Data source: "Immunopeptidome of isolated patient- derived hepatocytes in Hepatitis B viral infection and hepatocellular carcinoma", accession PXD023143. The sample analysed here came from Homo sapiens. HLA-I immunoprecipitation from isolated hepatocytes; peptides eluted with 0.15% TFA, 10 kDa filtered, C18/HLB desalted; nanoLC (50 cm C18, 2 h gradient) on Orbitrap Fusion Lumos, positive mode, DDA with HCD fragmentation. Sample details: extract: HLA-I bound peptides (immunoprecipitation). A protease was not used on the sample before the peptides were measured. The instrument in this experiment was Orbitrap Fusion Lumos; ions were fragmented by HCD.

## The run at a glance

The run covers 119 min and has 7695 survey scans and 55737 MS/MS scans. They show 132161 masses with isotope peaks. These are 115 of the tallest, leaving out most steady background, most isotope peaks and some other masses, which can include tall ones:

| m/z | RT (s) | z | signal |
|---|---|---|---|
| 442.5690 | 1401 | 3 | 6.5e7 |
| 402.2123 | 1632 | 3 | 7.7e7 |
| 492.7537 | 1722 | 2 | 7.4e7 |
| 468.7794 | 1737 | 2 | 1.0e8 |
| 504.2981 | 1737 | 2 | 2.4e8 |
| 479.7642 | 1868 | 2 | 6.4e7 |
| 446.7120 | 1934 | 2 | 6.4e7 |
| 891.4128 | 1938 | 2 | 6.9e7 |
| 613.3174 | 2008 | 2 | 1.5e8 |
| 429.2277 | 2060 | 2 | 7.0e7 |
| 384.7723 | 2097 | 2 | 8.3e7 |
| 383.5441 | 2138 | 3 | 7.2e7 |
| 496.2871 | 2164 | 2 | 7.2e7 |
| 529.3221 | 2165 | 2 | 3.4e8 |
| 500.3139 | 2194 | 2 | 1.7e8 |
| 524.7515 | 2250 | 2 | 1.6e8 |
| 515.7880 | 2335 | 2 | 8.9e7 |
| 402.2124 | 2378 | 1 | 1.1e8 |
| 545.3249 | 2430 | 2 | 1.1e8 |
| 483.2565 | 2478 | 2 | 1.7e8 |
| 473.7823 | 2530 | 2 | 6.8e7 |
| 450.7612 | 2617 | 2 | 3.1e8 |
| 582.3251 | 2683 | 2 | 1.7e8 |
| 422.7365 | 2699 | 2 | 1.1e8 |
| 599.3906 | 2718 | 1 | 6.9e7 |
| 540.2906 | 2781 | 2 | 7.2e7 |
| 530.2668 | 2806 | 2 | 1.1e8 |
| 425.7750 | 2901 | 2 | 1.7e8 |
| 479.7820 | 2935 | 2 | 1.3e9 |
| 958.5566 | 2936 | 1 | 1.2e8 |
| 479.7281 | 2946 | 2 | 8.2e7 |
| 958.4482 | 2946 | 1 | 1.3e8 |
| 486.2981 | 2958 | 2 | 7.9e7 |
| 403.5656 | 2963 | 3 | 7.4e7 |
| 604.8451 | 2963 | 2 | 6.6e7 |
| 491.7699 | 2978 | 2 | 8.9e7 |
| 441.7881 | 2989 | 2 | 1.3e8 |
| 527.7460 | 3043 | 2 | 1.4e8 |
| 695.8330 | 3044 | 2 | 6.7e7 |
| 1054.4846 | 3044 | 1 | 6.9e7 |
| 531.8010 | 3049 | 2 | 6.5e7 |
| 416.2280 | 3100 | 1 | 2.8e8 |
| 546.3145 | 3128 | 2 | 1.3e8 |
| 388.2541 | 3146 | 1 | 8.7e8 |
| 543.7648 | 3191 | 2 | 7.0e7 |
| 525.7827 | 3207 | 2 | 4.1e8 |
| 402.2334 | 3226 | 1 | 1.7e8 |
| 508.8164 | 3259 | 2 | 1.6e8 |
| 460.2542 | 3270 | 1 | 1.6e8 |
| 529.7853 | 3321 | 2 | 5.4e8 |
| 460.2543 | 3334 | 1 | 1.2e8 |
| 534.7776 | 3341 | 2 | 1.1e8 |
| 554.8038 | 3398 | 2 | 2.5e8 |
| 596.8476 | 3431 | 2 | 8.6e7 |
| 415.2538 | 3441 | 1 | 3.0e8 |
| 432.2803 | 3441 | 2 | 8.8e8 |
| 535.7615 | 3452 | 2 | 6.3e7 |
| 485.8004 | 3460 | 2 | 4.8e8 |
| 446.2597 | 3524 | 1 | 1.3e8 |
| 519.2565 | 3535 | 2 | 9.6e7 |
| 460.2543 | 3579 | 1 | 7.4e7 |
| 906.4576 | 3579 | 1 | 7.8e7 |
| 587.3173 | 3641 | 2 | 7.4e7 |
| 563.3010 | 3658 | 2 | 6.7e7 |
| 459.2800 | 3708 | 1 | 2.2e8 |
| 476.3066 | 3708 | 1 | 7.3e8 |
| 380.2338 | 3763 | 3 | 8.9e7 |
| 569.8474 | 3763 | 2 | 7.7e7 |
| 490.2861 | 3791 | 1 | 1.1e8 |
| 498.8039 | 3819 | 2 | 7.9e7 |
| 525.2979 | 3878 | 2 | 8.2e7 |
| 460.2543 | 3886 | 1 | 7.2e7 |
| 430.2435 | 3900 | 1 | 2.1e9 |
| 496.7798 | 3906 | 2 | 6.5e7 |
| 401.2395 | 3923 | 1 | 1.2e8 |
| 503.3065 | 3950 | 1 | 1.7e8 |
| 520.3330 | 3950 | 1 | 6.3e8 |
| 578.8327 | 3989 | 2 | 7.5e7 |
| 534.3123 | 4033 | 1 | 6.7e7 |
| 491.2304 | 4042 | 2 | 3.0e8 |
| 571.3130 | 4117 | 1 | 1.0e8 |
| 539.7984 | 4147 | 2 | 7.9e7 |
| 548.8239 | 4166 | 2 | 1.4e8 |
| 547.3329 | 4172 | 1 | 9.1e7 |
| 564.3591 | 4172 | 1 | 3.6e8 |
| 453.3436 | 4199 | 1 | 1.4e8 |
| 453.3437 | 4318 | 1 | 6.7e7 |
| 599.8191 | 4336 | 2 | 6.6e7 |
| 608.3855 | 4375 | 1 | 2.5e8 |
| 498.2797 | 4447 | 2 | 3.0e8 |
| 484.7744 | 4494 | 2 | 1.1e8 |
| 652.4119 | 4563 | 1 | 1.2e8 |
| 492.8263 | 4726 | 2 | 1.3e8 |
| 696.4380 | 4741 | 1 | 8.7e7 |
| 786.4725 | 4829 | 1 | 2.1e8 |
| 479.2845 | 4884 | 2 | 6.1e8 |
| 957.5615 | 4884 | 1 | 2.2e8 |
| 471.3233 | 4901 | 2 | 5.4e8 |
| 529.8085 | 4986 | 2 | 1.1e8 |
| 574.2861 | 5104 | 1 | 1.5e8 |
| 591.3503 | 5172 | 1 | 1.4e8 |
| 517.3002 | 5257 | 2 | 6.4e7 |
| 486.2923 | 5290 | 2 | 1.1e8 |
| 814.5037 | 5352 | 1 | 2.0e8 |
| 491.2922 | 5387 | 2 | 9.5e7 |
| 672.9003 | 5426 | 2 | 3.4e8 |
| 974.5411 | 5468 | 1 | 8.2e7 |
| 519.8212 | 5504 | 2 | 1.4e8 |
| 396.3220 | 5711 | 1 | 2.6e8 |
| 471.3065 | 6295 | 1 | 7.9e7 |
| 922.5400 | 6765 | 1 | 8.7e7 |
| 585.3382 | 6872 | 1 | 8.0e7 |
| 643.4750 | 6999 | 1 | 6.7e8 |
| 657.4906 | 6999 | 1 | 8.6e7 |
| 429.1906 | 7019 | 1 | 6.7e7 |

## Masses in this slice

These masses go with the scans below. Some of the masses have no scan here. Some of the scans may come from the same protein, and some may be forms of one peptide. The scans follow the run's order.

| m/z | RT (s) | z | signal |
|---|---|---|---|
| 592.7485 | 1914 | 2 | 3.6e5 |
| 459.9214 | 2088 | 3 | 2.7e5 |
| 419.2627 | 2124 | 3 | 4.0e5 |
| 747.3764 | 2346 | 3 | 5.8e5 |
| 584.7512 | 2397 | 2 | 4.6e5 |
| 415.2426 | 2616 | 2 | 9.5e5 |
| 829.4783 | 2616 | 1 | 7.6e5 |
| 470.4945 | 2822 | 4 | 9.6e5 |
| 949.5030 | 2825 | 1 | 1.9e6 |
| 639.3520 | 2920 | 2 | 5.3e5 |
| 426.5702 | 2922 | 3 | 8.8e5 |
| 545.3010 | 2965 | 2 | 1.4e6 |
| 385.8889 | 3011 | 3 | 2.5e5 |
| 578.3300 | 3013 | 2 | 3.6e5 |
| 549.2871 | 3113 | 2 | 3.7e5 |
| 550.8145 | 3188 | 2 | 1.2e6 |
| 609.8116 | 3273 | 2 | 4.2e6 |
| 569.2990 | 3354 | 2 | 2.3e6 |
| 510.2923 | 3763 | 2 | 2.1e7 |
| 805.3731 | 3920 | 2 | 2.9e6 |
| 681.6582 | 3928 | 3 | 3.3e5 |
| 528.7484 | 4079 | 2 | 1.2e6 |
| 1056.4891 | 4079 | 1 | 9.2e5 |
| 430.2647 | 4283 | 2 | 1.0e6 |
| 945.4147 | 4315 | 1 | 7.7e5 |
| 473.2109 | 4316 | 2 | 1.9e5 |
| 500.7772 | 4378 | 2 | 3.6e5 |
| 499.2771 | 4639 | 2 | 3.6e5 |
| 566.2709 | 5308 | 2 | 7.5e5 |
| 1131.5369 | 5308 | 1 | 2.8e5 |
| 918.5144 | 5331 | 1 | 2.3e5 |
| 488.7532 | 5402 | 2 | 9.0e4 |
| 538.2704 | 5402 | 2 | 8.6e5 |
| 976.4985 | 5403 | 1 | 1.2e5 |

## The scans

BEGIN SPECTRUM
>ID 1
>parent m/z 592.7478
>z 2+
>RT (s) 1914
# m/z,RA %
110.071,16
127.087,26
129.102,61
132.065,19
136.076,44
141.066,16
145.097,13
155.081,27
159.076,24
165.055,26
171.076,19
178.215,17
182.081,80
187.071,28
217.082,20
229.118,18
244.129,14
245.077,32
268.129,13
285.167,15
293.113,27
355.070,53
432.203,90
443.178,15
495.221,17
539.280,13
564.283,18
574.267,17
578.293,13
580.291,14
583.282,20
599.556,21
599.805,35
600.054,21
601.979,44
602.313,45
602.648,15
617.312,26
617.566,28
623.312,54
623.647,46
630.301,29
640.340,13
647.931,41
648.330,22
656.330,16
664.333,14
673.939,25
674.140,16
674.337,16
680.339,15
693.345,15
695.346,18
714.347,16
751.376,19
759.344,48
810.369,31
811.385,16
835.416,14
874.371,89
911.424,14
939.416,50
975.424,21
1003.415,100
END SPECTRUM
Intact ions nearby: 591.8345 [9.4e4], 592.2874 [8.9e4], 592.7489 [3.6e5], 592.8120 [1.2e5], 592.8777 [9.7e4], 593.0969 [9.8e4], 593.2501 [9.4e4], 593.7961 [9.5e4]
Peptide matches:
1) RQM[Oxidation]PTEDEY: 99%
Marked peaks:
136.076 immonium Y
182.081 y1
285.167 b2
293.113 y2-H2O
432.203 b3
443.178 PTED internal
630.301 b5
695.346 b6-CH4SO
759.344 b6
810.369 b7-CH4SO
874.371 b7
939.416 b8-CH4SO
975.424 a8
1003.415 b8

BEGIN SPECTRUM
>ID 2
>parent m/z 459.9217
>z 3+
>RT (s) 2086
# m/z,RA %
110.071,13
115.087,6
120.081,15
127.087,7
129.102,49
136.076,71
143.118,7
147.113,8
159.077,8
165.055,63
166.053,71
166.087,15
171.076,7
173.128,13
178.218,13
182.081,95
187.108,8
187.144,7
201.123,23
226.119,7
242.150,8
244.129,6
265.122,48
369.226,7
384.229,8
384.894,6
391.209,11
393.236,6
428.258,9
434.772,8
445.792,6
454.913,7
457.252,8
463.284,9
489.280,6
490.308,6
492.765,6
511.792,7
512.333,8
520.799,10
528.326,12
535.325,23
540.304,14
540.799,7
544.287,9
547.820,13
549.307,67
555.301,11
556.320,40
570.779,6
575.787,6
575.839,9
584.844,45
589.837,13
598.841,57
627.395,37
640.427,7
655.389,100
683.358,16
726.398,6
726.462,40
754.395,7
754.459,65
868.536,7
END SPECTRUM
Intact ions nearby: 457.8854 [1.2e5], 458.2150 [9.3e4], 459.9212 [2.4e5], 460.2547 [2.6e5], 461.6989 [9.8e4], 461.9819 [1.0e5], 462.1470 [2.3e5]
Peptide matches:
1) RVKQKDLGDGVY: 99%
Marked peaks:
120.081 b2-NH3++
136.076 immonium Y
182.081 y1
369.226 b6-H2O++
434.772 b7++
463.284 b8++
511.792 b9-H2O++
512.333 b4
520.799 b9++
540.304 b10-H2O++
540.799 b10-NH3++
549.307 b10++
589.837 b11-H2O++
598.841 b11++
640.427 b5
868.536 b7

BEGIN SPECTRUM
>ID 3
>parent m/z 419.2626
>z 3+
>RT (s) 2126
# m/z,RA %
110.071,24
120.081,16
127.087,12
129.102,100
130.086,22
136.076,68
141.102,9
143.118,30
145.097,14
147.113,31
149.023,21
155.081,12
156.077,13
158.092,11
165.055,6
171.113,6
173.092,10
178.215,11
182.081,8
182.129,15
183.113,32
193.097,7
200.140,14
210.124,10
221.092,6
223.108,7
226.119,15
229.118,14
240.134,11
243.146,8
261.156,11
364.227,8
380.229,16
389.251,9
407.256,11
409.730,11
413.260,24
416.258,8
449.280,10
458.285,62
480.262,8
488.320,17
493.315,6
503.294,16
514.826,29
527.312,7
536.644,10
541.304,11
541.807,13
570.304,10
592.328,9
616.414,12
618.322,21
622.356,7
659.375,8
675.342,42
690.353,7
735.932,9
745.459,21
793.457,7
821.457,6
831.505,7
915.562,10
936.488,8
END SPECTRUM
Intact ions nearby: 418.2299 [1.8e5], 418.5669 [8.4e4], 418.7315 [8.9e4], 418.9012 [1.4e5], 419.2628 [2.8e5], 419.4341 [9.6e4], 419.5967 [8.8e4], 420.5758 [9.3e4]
Peptide matches:
1) QVIGLEKVNKK: 98%
Marked peaks:
129.102 y1-H2O
130.086 y1-NH3
147.113 y1
200.140 a2
210.124 b2-H2O
364.227 y6-H2O++
380.229 b4-H2O
389.251 y3
413.260 parent-H2O+++
449.280 y8-H2O++
458.285 y8++
488.320 y4
493.315 b5-H2O
514.826 y9++
616.414 y5
622.356 b6-H2O
745.459 y6
915.562 y8

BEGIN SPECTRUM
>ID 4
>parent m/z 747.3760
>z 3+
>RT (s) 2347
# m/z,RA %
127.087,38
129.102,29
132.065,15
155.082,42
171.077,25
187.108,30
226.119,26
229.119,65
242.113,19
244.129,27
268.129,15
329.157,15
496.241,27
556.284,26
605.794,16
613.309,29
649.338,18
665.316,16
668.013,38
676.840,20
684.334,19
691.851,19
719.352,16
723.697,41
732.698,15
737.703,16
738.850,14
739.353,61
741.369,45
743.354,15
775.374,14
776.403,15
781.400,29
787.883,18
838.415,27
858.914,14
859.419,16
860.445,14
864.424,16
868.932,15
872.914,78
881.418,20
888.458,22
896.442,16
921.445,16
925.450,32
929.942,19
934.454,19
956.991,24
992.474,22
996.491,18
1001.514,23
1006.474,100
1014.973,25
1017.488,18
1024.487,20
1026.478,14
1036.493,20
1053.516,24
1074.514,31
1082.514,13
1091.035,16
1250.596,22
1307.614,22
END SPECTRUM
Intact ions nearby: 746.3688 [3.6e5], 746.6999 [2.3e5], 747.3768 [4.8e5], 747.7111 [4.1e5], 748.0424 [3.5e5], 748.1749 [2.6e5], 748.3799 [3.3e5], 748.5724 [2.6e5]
Peptide matches: none found

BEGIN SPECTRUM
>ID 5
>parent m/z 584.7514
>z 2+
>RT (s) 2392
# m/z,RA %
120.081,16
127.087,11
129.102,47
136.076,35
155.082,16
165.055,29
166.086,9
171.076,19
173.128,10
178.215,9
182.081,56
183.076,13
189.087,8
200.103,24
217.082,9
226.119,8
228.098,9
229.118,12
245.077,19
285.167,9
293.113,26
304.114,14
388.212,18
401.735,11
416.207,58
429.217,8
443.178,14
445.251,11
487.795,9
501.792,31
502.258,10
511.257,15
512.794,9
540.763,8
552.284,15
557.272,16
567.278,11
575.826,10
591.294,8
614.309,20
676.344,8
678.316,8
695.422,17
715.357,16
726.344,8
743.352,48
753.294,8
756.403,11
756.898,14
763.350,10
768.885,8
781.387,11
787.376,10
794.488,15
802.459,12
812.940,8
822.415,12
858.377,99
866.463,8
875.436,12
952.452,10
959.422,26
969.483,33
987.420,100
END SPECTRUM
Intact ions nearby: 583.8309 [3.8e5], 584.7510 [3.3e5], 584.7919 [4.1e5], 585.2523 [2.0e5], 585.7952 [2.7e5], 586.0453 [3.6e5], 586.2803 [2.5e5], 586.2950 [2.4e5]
Relative to scan 1, this peptide measures about 15.99 Da lighter. Recurring here: scan 1's b2 and y1. Shifted by that mass: scan 1's b3 to 416.207, b5 to 614.309, b6 to 743.352, b7 to 858.377, b8 to 987.420.
Peptide matches:
1) RQMPTEDEY: 99%
Marked peaks:
136.076 immonium Y
182.081 y1
285.167 b2
293.113 y2-H2O
388.212 a3
416.207 b3
443.178 PTED internal
614.309 b5
715.357 a6
743.352 b6
753.294 y6
858.377 b7
959.422 a8
987.420 b8

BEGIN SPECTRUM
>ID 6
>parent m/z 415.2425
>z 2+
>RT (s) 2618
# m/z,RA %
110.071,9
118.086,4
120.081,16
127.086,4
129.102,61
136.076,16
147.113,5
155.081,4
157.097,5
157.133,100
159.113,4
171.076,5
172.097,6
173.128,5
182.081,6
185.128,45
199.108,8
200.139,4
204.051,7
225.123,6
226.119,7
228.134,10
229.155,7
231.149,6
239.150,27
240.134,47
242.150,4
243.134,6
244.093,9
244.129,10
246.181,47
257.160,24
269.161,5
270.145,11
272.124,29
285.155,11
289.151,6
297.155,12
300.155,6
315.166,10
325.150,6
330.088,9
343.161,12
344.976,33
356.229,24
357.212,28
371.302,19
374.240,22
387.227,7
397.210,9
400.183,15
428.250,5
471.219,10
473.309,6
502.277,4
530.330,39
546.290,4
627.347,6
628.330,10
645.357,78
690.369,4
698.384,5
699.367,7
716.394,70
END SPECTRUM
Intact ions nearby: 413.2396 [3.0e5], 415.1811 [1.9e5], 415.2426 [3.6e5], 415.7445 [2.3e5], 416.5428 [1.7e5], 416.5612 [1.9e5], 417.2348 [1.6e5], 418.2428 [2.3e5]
Peptide matches:
1) LADGVQKV: 99%
Marked peaks:
118.086 y1
129.102 GV-CO internal
157.097 GV internal
157.133 a2
185.128 b2
200.139 VQ-CO internal
228.134 VQ internal
229.155 y2-NH3
244.093 ADG internal
246.181 y2
257.160 QK internal
272.124 DGV internal
285.155 GVQ internal
300.155 b3
343.161 ADGV internal
356.229 y3-H2O
357.212 y3-NH3
374.240 y3
400.183 DGVQ internal
473.309 y4
530.330 y5
627.347 y6-H2O
628.330 y6-NH3
645.357 y6
698.384 y7-H2O
699.367 y7-NH3
716.394 y7

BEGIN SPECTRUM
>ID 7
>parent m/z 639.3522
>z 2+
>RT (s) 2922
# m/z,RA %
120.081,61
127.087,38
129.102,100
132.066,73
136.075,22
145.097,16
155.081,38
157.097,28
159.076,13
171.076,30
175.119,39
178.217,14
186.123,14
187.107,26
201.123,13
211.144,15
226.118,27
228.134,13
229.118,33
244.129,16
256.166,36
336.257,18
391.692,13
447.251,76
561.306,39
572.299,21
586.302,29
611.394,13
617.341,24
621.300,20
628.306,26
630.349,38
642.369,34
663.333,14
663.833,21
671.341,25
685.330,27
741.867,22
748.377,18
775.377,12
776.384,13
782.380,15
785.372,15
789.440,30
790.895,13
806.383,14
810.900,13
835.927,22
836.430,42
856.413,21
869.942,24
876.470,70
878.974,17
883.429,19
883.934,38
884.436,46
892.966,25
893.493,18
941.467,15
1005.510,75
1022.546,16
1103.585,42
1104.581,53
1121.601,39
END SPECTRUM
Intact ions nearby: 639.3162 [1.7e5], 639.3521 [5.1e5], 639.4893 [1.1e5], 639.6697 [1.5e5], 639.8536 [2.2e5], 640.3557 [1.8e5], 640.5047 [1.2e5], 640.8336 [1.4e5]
Peptide matches:
1) GVVESFTVQRR: 90%
Marked peaks:
120.081 immonium F
129.102 a2
157.097 b2
175.119 y1
201.123 TV internal
228.134 VQ internal
229.118 VE internal
256.166 b3
447.251 y7++
561.306 y9++
630.349 parent-H2O++
642.369 y5-NH3
789.440 y6-NH3
876.470 y7-NH3
893.493 y7
1005.510 y8-NH3
1022.546 y8
1103.585 b10
1104.581 y9-NH3
1121.601 y9

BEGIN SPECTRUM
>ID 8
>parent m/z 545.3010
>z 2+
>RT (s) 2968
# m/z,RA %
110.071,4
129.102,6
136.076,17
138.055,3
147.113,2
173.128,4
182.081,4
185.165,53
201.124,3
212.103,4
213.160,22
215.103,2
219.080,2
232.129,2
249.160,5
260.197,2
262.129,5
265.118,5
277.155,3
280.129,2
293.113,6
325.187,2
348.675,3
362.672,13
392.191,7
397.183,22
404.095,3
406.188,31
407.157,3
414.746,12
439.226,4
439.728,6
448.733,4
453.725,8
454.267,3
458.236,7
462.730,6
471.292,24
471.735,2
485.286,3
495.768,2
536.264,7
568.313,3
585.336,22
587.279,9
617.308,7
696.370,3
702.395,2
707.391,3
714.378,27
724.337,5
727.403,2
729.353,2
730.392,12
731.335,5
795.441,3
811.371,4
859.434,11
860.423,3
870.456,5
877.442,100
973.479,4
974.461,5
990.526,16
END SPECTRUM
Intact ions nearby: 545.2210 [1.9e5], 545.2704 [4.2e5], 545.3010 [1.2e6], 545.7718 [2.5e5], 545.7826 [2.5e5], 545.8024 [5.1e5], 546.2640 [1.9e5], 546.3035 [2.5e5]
Peptide matches:
1) VLYENPNLK: 99%
Marked peaks:
129.102 y1-H2O
136.076 immonium Y
147.113 y1
185.165 a2
212.103 NP internal
213.160 b2
249.160 LY-CO internal
260.197 y2
265.118 YE-CO internal
277.155 LY internal
293.113 YE internal
325.187 PNL internal
407.157 YEN internal
439.226 y7++
454.267 y4-NH3
471.292 y4
495.768 y8++
568.313 y5-NH3
585.336 y5
696.370 y6-H2O
714.378 y6
859.434 y7-H2O
860.423 y7-NH3
877.442 y7
990.526 y8

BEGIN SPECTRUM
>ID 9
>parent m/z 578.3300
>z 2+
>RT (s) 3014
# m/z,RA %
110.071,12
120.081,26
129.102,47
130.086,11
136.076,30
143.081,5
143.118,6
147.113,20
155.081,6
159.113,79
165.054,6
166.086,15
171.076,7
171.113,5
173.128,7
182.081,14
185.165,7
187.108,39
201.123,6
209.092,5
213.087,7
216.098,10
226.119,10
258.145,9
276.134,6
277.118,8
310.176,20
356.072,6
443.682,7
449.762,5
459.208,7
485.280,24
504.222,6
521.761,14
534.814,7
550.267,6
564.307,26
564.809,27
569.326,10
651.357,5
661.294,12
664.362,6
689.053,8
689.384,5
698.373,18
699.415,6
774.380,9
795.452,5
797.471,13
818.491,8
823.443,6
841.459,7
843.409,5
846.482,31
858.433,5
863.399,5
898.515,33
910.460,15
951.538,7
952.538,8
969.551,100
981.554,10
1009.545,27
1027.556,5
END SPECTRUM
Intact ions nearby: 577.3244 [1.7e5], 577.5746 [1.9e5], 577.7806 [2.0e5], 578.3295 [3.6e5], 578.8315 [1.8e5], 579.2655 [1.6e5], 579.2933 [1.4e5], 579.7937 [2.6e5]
Peptide matches:
1) SVATARIFYK: 99%
Marked peaks:
120.081 immonium F
129.102 y1-H2O
130.086 y1-NH3
136.076 immonium Y
143.118 VA-CO internal
147.113 y1
159.113 a2
171.113 VA internal
187.108 b2
258.145 b3
310.176 y2
449.762 y7++
485.280 y8++
534.814 y9++
569.326 parent-H2O++
699.415 b7
797.471 y6
818.491 a8
846.482 b8
898.515 y7
951.538 y8-H2O
952.538 y8-H2O 13C
969.551 y8
981.554 a9
1009.545 b9

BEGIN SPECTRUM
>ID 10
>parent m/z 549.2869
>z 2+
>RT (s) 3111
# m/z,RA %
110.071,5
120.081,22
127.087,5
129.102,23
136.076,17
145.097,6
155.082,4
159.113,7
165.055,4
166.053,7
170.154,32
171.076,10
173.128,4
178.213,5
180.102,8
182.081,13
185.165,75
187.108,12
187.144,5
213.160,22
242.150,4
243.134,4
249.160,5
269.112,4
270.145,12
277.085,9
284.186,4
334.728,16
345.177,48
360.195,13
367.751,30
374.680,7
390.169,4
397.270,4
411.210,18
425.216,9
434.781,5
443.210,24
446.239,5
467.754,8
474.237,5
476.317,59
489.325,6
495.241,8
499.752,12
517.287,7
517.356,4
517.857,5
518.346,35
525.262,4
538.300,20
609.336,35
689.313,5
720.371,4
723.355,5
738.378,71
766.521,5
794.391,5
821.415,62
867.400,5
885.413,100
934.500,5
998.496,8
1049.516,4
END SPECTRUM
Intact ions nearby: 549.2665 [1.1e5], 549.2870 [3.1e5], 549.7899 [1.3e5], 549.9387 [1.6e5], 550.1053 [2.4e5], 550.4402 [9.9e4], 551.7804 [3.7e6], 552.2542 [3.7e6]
Peptide matches:
1) VIM[Oxidation]EALRSY: 99%
Marked peaks:
136.076 immonium Y
182.081 y1
185.165 a2
213.160 b2
269.112 y2
277.085 M[Oxidation]E internal
360.195 b3
390.169 IM[Oxidation]E internal
411.210 y7-CH4SO++
425.216 y3
443.210 y7++
467.754 y8-CH4SO++
499.752 y8++
517.287 parent-CH4SO++
538.300 y4
609.336 y5
720.371 y6-H2O
738.378 y6
821.415 y7-CH4SO
867.400 y7-H2O
885.413 y7
934.500 y8-CH4SO
998.496 y8

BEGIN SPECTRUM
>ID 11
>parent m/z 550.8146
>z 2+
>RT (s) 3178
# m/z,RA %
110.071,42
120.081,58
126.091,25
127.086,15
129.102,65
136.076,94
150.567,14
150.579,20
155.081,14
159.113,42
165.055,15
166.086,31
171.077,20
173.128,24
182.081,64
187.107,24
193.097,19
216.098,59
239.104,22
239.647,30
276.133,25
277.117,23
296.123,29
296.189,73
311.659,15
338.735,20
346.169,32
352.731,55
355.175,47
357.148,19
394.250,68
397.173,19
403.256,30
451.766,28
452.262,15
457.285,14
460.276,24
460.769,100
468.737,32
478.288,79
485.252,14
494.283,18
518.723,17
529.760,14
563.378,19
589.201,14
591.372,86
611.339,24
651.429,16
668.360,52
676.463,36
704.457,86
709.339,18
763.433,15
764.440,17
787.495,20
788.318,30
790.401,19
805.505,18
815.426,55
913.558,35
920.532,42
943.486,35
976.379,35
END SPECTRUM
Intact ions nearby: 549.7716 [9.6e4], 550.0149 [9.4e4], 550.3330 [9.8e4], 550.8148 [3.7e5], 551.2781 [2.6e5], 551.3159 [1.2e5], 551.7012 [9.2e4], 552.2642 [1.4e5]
Peptide matches:
1) RAIHLITNY: 99%
Marked peaks:
110.071 immonium H
136.076 immonium Y
182.081 y1
239.647 b4++
296.123 y2
296.189 b5++
352.731 b6++
394.250 b7-H2O++
397.173 y3
403.256 b7++
451.766 b8-NH3++
460.276 b8++
478.288 b4
563.378 a5
591.372 b5
676.463 a6
704.457 b6
787.495 b7-H2O
805.505 b7

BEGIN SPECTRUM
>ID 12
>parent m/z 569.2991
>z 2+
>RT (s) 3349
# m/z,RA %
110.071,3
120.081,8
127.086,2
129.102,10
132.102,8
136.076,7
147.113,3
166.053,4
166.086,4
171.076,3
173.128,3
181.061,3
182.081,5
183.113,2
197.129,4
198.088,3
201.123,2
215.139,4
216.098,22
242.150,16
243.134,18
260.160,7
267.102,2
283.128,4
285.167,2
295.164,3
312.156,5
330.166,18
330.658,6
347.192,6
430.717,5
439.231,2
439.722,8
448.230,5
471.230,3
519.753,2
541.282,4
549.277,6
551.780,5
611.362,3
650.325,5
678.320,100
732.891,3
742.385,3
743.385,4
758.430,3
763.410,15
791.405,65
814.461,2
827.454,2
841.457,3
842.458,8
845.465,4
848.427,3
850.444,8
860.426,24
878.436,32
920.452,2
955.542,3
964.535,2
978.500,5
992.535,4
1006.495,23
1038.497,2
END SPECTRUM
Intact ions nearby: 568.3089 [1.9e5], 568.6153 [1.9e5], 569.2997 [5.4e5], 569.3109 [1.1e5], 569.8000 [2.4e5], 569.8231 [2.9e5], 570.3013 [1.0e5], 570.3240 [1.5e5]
Peptide matches:
1) RQYTEISQL: 99%
Marked peaks:
132.102 y1
136.076 immonium Y
173.128 IS-CO internal
183.113 IS-H2O internal
198.088 SQ-H2O internal
201.123 IS internal
216.098 SQ internal
242.150 y2-H2O
243.134 y2-NH3
260.160 y2
285.167 b2
330.166 y3-NH3
330.658 b5-H2O++
347.192 y3
430.717 b7-H2O++
439.722 b7++
448.230 b3
549.277 b4
650.325 a5
678.320 b5
763.410 a6
791.405 b6
850.444 a7
860.426 b7-H2O
878.436 b7
978.500 a8
1006.495 b8
Apparently also in the isolation window: RVLQNFSFK, 2+, precursor 569.82. Ions: y1 147.113, b5 611.362, b6 758.430, b7 845.465, b8 992.535

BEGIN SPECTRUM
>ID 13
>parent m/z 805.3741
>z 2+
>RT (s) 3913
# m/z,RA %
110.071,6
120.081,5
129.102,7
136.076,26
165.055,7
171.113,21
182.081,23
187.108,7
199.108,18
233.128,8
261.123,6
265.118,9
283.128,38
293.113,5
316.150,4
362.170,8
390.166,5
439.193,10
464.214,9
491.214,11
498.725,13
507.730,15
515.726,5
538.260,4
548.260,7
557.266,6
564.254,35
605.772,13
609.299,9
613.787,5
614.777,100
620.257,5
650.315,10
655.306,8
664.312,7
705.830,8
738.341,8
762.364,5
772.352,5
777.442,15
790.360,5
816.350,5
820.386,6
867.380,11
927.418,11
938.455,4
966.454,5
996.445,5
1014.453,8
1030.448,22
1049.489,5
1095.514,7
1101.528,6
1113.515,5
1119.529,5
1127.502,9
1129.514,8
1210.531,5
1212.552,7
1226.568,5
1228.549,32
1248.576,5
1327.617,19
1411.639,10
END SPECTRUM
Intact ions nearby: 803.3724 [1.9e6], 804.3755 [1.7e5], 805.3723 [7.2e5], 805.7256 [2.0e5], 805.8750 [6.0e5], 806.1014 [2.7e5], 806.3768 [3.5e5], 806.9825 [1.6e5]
Peptide matches:
1) TPYEEGLHSVDVTY: 99%
Marked peaks:
110.071 immonium H
136.076 immonium Y
171.113 a2
182.081 y1
187.108 SV internal
199.108 b2
233.128 PY-CO internal
261.123 PY internal
265.118 y2-H2O
283.128 y2
293.113 YE internal
316.150 DVT internal
362.170 b3
390.166 PYE internal
439.193 HSVD internal
464.214 b8++
491.214 b4
498.725 b9-H2O++
507.730 b9++
548.260 b10-H2O++
557.266 b10++
605.772 b11-H2O++
614.777 b11++
620.257 b5
655.306 b12-H2O++
664.312 b12++
705.830 b13-H2O++
762.364 a7
772.352 b7-H2O
790.360 b7
820.386 y7
927.418 b8
996.445 b9-H2O
1014.453 b9
1095.514 b10-H2O
1101.528 y10-H2O
1113.515 b10
1119.529 y10
1210.531 b11-H2O
1228.549 b11
1248.576 y11
1327.617 b12
1411.639 y12

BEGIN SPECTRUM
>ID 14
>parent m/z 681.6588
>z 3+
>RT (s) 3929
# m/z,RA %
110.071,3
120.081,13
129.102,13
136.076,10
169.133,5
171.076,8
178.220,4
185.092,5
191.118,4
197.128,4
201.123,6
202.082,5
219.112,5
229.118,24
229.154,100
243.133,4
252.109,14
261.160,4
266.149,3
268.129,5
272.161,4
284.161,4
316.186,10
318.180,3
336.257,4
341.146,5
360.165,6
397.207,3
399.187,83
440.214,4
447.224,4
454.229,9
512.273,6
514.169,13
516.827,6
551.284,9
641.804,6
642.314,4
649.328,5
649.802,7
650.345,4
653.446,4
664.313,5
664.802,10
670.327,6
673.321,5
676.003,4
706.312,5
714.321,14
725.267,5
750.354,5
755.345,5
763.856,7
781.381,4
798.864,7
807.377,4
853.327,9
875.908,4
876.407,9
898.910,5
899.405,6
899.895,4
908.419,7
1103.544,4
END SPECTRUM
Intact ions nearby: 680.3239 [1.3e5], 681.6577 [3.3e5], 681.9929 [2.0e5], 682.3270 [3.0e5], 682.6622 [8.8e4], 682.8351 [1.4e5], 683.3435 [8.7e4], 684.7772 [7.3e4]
Peptide matches:
1) NHM[Oxidation]DPNQKGFLEVSNSPL: 99%
Marked peaks:
110.071 immonium H
120.081 immonium F
229.154 y2
252.109 b2
316.186 y3
318.180 GFL internal
447.224 GFLE internal
514.169 b4
649.802 b11++
714.321 b12++
725.267 b6
755.345 b13-NH3++
763.856 b13++
798.864 b14-NH3++
807.377 b14++
853.327 b7
898.910 b16-H2O++
899.405 b16-NH3++

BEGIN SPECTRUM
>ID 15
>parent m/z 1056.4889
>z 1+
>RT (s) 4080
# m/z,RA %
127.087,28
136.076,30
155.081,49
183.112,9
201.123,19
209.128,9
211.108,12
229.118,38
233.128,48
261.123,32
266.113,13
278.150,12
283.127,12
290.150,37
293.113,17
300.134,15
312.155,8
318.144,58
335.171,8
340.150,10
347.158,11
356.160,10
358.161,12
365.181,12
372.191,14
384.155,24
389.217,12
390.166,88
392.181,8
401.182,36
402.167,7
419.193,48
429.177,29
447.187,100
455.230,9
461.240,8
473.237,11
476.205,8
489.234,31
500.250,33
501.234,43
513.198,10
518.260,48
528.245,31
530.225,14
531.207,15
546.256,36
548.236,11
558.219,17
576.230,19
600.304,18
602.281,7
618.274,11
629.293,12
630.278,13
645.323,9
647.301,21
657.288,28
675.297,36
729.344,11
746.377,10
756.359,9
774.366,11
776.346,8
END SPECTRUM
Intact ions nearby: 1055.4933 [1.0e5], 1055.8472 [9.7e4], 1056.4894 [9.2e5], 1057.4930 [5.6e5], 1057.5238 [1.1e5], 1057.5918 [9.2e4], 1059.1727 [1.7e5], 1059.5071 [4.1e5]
Peptide matches:
1) GPYEVEVTY: 99%
Marked peaks:
127.087 a2
136.076 immonium Y
155.081 b2
283.127 y2
290.150 a3
318.144 b3
340.150 EVE-H2O internal
358.161 EVE internal
390.166 PYE internal
392.181 YEV internal
419.193 a4
429.177 b4-H2O
447.187 b4
489.234 PYEV internal
518.260 a5
528.245 b5-H2O
546.256 b5
618.274 PYEVE internal
647.301 a6
657.288 b6-H2O
675.297 b6
756.359 b7-H2O
774.366 b7

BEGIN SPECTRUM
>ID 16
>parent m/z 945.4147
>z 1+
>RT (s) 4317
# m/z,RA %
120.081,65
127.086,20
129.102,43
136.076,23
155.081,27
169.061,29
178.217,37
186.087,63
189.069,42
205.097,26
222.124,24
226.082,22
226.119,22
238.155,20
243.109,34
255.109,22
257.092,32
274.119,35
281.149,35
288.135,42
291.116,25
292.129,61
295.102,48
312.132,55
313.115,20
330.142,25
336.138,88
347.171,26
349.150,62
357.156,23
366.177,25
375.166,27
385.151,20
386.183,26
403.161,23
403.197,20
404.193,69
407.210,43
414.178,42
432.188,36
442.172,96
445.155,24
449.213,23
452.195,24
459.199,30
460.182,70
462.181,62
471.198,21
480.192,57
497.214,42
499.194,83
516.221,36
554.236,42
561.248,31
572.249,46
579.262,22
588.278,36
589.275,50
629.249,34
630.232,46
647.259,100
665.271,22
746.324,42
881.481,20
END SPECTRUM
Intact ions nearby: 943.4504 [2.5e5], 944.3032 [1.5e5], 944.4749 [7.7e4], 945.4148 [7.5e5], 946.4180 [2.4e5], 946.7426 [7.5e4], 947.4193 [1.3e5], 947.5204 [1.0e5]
Peptide matches:
1) GQGSFGMVY: 99%
Marked peaks:
120.081 immonium F
136.076 immonium Y
186.087 b2
243.109 b3
274.119 GSF-H2O internal
281.149 y2
288.135 GMV internal
292.129 GSF internal
312.132 b4-H2O
313.115 b4-NH3
330.142 b4
336.138 FGM internal
349.150 GSFG internal
459.199 b5-H2O
460.182 b5-NH3
516.221 b6-H2O
647.259 b7-H2O
665.271 b7
746.324 b8-H2O

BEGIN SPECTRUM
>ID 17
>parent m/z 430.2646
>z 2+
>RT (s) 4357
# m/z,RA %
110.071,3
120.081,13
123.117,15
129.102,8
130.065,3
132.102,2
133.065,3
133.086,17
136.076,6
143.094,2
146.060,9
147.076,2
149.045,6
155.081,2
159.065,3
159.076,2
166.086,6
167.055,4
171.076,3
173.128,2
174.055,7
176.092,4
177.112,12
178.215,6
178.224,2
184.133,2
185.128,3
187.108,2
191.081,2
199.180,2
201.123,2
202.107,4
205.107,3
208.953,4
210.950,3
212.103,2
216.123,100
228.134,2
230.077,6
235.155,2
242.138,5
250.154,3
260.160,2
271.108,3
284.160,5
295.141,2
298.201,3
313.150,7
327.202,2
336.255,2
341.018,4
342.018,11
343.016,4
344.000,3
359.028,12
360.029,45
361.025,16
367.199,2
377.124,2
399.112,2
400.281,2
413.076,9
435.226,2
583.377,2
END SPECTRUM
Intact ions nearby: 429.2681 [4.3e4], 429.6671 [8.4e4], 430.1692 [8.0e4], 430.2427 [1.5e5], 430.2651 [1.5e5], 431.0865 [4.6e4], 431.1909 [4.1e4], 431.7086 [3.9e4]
Peptide matches: unassigned

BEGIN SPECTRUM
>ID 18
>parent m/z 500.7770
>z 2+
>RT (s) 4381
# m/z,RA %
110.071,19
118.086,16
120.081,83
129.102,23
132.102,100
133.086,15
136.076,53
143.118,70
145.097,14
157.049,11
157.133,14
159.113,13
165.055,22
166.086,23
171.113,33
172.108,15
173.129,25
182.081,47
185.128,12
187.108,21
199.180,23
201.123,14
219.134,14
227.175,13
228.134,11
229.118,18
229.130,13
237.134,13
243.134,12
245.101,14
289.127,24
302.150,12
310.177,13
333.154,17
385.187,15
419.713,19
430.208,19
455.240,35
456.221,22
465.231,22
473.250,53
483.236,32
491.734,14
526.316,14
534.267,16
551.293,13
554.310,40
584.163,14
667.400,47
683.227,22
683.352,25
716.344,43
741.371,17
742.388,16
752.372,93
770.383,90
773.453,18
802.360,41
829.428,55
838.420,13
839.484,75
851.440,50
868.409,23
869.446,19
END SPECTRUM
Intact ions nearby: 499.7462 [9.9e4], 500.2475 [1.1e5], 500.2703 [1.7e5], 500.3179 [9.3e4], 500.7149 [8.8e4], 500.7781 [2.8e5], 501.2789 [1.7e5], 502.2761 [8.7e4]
Peptide matches:
1) FAVHVESVL: 98%
Marked peaks:
110.071 immonium H
120.081 immonium F
132.102 y1
455.240 b4
526.316 a5
554.310 b5
683.352 b6
742.388 a7
752.372 b7-H2O
770.383 b7
851.440 b8-H2O
869.446 b8

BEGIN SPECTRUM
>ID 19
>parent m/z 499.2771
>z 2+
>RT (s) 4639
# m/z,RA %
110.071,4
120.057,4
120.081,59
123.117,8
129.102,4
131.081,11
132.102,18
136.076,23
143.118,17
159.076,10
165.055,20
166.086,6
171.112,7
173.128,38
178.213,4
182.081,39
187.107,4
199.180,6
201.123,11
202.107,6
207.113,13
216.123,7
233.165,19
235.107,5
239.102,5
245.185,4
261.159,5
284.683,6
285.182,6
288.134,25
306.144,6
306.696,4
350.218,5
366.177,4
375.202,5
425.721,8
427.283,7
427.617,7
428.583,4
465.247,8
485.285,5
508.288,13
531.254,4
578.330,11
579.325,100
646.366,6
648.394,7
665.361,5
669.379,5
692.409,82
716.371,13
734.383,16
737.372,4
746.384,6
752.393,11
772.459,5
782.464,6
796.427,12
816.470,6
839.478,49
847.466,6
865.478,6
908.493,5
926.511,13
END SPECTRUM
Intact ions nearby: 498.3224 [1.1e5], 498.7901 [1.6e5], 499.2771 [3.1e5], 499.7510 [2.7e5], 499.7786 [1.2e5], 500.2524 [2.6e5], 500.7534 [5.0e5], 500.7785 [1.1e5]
Peptide matches:
1) ASFLARLGY: 99%
Marked peaks:
120.081 immonium F
131.081 a2
136.076 immonium Y
143.118 LG-CO internal
159.076 b2
171.112 LG internal
182.081 y1
207.113 SF-CO internal
233.165 FL-CO internal
235.107 SF internal
239.102 y2
261.159 FL internal
288.134 b3-H2O
306.144 b3
508.288 y4
579.325 y5
646.366 b6
692.409 y6
816.470 b8
839.478 y7
908.493 y8-H2O
926.511 y8

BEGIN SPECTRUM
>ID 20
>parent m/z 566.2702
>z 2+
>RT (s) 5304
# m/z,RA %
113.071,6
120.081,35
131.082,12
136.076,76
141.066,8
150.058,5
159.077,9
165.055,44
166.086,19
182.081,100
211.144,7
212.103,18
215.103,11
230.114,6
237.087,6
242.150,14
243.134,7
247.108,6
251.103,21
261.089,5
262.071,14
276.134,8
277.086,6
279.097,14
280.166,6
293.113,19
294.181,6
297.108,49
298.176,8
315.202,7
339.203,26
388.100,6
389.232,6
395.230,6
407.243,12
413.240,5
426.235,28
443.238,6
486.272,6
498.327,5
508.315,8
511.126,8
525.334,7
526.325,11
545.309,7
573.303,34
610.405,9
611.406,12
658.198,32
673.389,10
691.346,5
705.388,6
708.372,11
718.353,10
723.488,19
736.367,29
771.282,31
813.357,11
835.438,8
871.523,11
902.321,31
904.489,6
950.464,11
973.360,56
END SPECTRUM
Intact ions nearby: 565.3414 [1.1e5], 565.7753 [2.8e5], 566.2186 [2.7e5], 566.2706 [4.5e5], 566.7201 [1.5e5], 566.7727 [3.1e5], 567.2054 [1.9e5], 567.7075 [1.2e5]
Peptide matches:
1) SPLQFYVDY: 99%
Marked peaks:
120.081 immonium F
136.076 immonium Y
182.081 y1
279.097 y2-H2O
280.166 b3-H2O
297.108 y2
298.176 b3
339.203 PLQ internal
426.235 b4
486.272 PLQF internal
545.309 a5
573.303 b5
708.372 a6
718.353 b6-H2O
736.367 b6
835.438 b7
950.464 b8

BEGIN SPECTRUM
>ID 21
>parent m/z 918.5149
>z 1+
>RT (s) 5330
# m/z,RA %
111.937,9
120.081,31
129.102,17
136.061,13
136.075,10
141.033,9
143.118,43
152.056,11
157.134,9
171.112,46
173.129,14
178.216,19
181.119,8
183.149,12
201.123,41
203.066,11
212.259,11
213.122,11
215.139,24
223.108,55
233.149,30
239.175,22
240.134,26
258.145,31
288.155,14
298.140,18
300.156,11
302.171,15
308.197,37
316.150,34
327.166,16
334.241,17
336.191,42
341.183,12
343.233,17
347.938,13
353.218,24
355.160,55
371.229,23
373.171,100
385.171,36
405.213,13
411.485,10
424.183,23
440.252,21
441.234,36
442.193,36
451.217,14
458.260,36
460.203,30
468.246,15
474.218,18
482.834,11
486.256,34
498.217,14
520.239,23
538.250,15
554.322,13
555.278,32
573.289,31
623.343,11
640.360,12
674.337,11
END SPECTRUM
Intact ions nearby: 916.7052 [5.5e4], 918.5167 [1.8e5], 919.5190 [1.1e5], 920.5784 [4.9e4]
Peptide matches:
1) GLSDISITL: 95%
Marked peaks:
143.118 a2
171.112 b2
215.139 y2-H2O
233.149 y2
258.145 b3
298.140 LSD-H2O internal
302.171 SIT internal
316.150 LSD internal
355.160 b4-H2O
373.171 b4
458.260 a5
468.246 b5-H2O
486.256 b5
555.278 b6-H2O
573.289 b6

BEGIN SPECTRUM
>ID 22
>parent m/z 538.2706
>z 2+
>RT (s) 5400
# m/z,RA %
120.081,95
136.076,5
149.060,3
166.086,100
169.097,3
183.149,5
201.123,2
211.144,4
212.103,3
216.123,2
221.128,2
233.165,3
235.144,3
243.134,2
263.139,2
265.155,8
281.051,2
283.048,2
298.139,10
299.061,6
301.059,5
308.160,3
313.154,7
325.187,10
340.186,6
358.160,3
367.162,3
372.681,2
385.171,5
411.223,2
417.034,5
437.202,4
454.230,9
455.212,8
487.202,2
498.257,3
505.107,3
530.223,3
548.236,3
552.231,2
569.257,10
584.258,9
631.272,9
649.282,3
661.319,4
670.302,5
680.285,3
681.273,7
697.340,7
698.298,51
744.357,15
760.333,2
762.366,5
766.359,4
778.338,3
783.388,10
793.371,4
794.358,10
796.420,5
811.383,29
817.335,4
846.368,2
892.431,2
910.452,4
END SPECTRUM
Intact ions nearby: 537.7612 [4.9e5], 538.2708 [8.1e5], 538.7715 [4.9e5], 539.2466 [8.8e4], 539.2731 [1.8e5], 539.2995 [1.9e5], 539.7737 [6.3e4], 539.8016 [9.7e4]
Peptide matches:
1) NPIEDELVF: 99%
Marked peaks:
120.081 immonium F
166.086 y1
183.149 PI-CO internal
211.144 PI internal
212.103 b2
243.134 IE internal
265.155 y2
308.160 b3-NH3
325.187 b3
340.186 PIE internal
358.160 IED internal
437.202 b4-NH3
454.230 b4
455.212 PIED internal
487.202 IEDE internal
552.231 b5-NH3
569.257 b5
584.258 PIEDE internal
670.302 a6
680.285 b6-H2O
681.273 b6-NH3
697.340 PIEDEL internal
698.298 b6
783.388 a7
793.371 b7-H2O
794.358 b7-NH3
811.383 b7
910.452 b8

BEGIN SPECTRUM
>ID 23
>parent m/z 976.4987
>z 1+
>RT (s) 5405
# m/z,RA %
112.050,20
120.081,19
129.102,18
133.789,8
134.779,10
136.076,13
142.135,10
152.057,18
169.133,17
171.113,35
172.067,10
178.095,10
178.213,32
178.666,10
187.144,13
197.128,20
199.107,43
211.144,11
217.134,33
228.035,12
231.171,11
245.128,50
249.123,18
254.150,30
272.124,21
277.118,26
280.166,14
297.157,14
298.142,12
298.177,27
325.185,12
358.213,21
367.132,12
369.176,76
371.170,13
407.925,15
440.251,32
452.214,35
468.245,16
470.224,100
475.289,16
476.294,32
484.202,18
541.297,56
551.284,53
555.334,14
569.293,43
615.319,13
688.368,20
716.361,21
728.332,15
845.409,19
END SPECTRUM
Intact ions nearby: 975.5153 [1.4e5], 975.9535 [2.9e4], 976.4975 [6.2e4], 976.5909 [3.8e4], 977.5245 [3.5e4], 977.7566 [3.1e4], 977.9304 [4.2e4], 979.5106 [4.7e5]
Peptide matches:
1) TPVGDVFEL: 99%
Marked peaks:
120.081 immonium F
171.113 a2
199.107 b2
254.150 PVG internal
272.124 VGD internal
298.177 b3
369.176 PVGD internal
452.214 b5-H2O
468.245 PVGDV internal
470.224 b5
541.297 a6
551.284 b6-H2O
569.293 b6
688.368 a7
716.361 b7
845.409 b8

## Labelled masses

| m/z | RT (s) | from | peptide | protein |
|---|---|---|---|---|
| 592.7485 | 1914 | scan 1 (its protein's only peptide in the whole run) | RQM[Oxidation]PTEDEY | TNFRSF11A (rests on one peptide) |
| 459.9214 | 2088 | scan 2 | RVKQKDLGDGVY | FLNA |
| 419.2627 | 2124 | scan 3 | QVIGLEKVNKK | RAPGEF2 |
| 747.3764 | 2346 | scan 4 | unassigned | - |
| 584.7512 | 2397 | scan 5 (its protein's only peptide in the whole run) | RQMPTEDEY | TNFRSF11A (rests on one peptide) |
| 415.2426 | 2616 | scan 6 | LADGVQKV | APOL1 |
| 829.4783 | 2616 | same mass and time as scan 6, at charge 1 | LADGVQKV | APOL1 |
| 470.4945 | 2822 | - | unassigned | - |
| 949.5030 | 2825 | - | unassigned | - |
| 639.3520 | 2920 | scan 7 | GVVESFTVQRR | HLA-DRB4 (or a close relative) |
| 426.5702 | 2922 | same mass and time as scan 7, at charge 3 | GVVESFTVQRR | HLA-DRB4 (or a close relative) |
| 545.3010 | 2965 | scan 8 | VLYENPNLK | DYNC1H1 |
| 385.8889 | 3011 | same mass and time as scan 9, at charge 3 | SVATARIFYK | EPHX1 |
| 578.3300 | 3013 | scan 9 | SVATARIFYK | EPHX1 |
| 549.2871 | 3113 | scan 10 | VIM[Oxidation]EALRSY | RIC8A |
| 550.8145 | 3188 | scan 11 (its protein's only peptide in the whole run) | RAIHLITNY | IRAK3 (rests on one peptide) |
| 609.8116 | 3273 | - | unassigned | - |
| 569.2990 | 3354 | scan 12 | RQYTEISQL | FRMD4B |
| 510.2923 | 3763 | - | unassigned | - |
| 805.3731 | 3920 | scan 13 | TPYEEGLHSVDVTY | FLNA |
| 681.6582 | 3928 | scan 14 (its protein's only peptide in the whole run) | NHM[Oxidation]DPNQKGFLEVSNSPL | DHTKD1 (rests on one peptide) |
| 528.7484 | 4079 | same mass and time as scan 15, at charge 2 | GPYEVEVTY | FLNA |
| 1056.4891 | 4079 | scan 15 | GPYEVEVTY | FLNA |
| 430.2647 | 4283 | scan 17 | unassigned | - |
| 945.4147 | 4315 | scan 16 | GQGSFGMVY | INSR (or a close relative) |
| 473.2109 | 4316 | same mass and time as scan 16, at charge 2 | GQGSFGMVY | INSR (or a close relative) |
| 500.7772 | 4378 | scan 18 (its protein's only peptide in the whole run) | FAVHVESVL | PHKA2 (rests on one peptide) |
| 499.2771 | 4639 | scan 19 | ASFLARLGY | DPYD |
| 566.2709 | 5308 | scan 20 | SPLQFYVDY | FLNA |
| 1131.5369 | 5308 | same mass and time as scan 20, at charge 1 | SPLQFYVDY | FLNA |
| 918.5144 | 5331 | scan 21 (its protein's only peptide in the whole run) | GLSDISITL | LIG4 (rests on one peptide) |
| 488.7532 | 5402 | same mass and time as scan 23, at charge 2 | TPVGDVFEL | RPN2 |
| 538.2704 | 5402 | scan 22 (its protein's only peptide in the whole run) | NPIEDELVF | TRIM3 (rests on one peptide) |
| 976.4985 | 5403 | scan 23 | TPVGDVFEL | RPN2 |

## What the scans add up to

- Scans 2, 13, 15 and 20: 4 peptides of Filamin-A (FLNA, P21333). These scans cover residues 527-538, 1039-1047, 1322-1335 and 1854-1862 of its 2647 residues.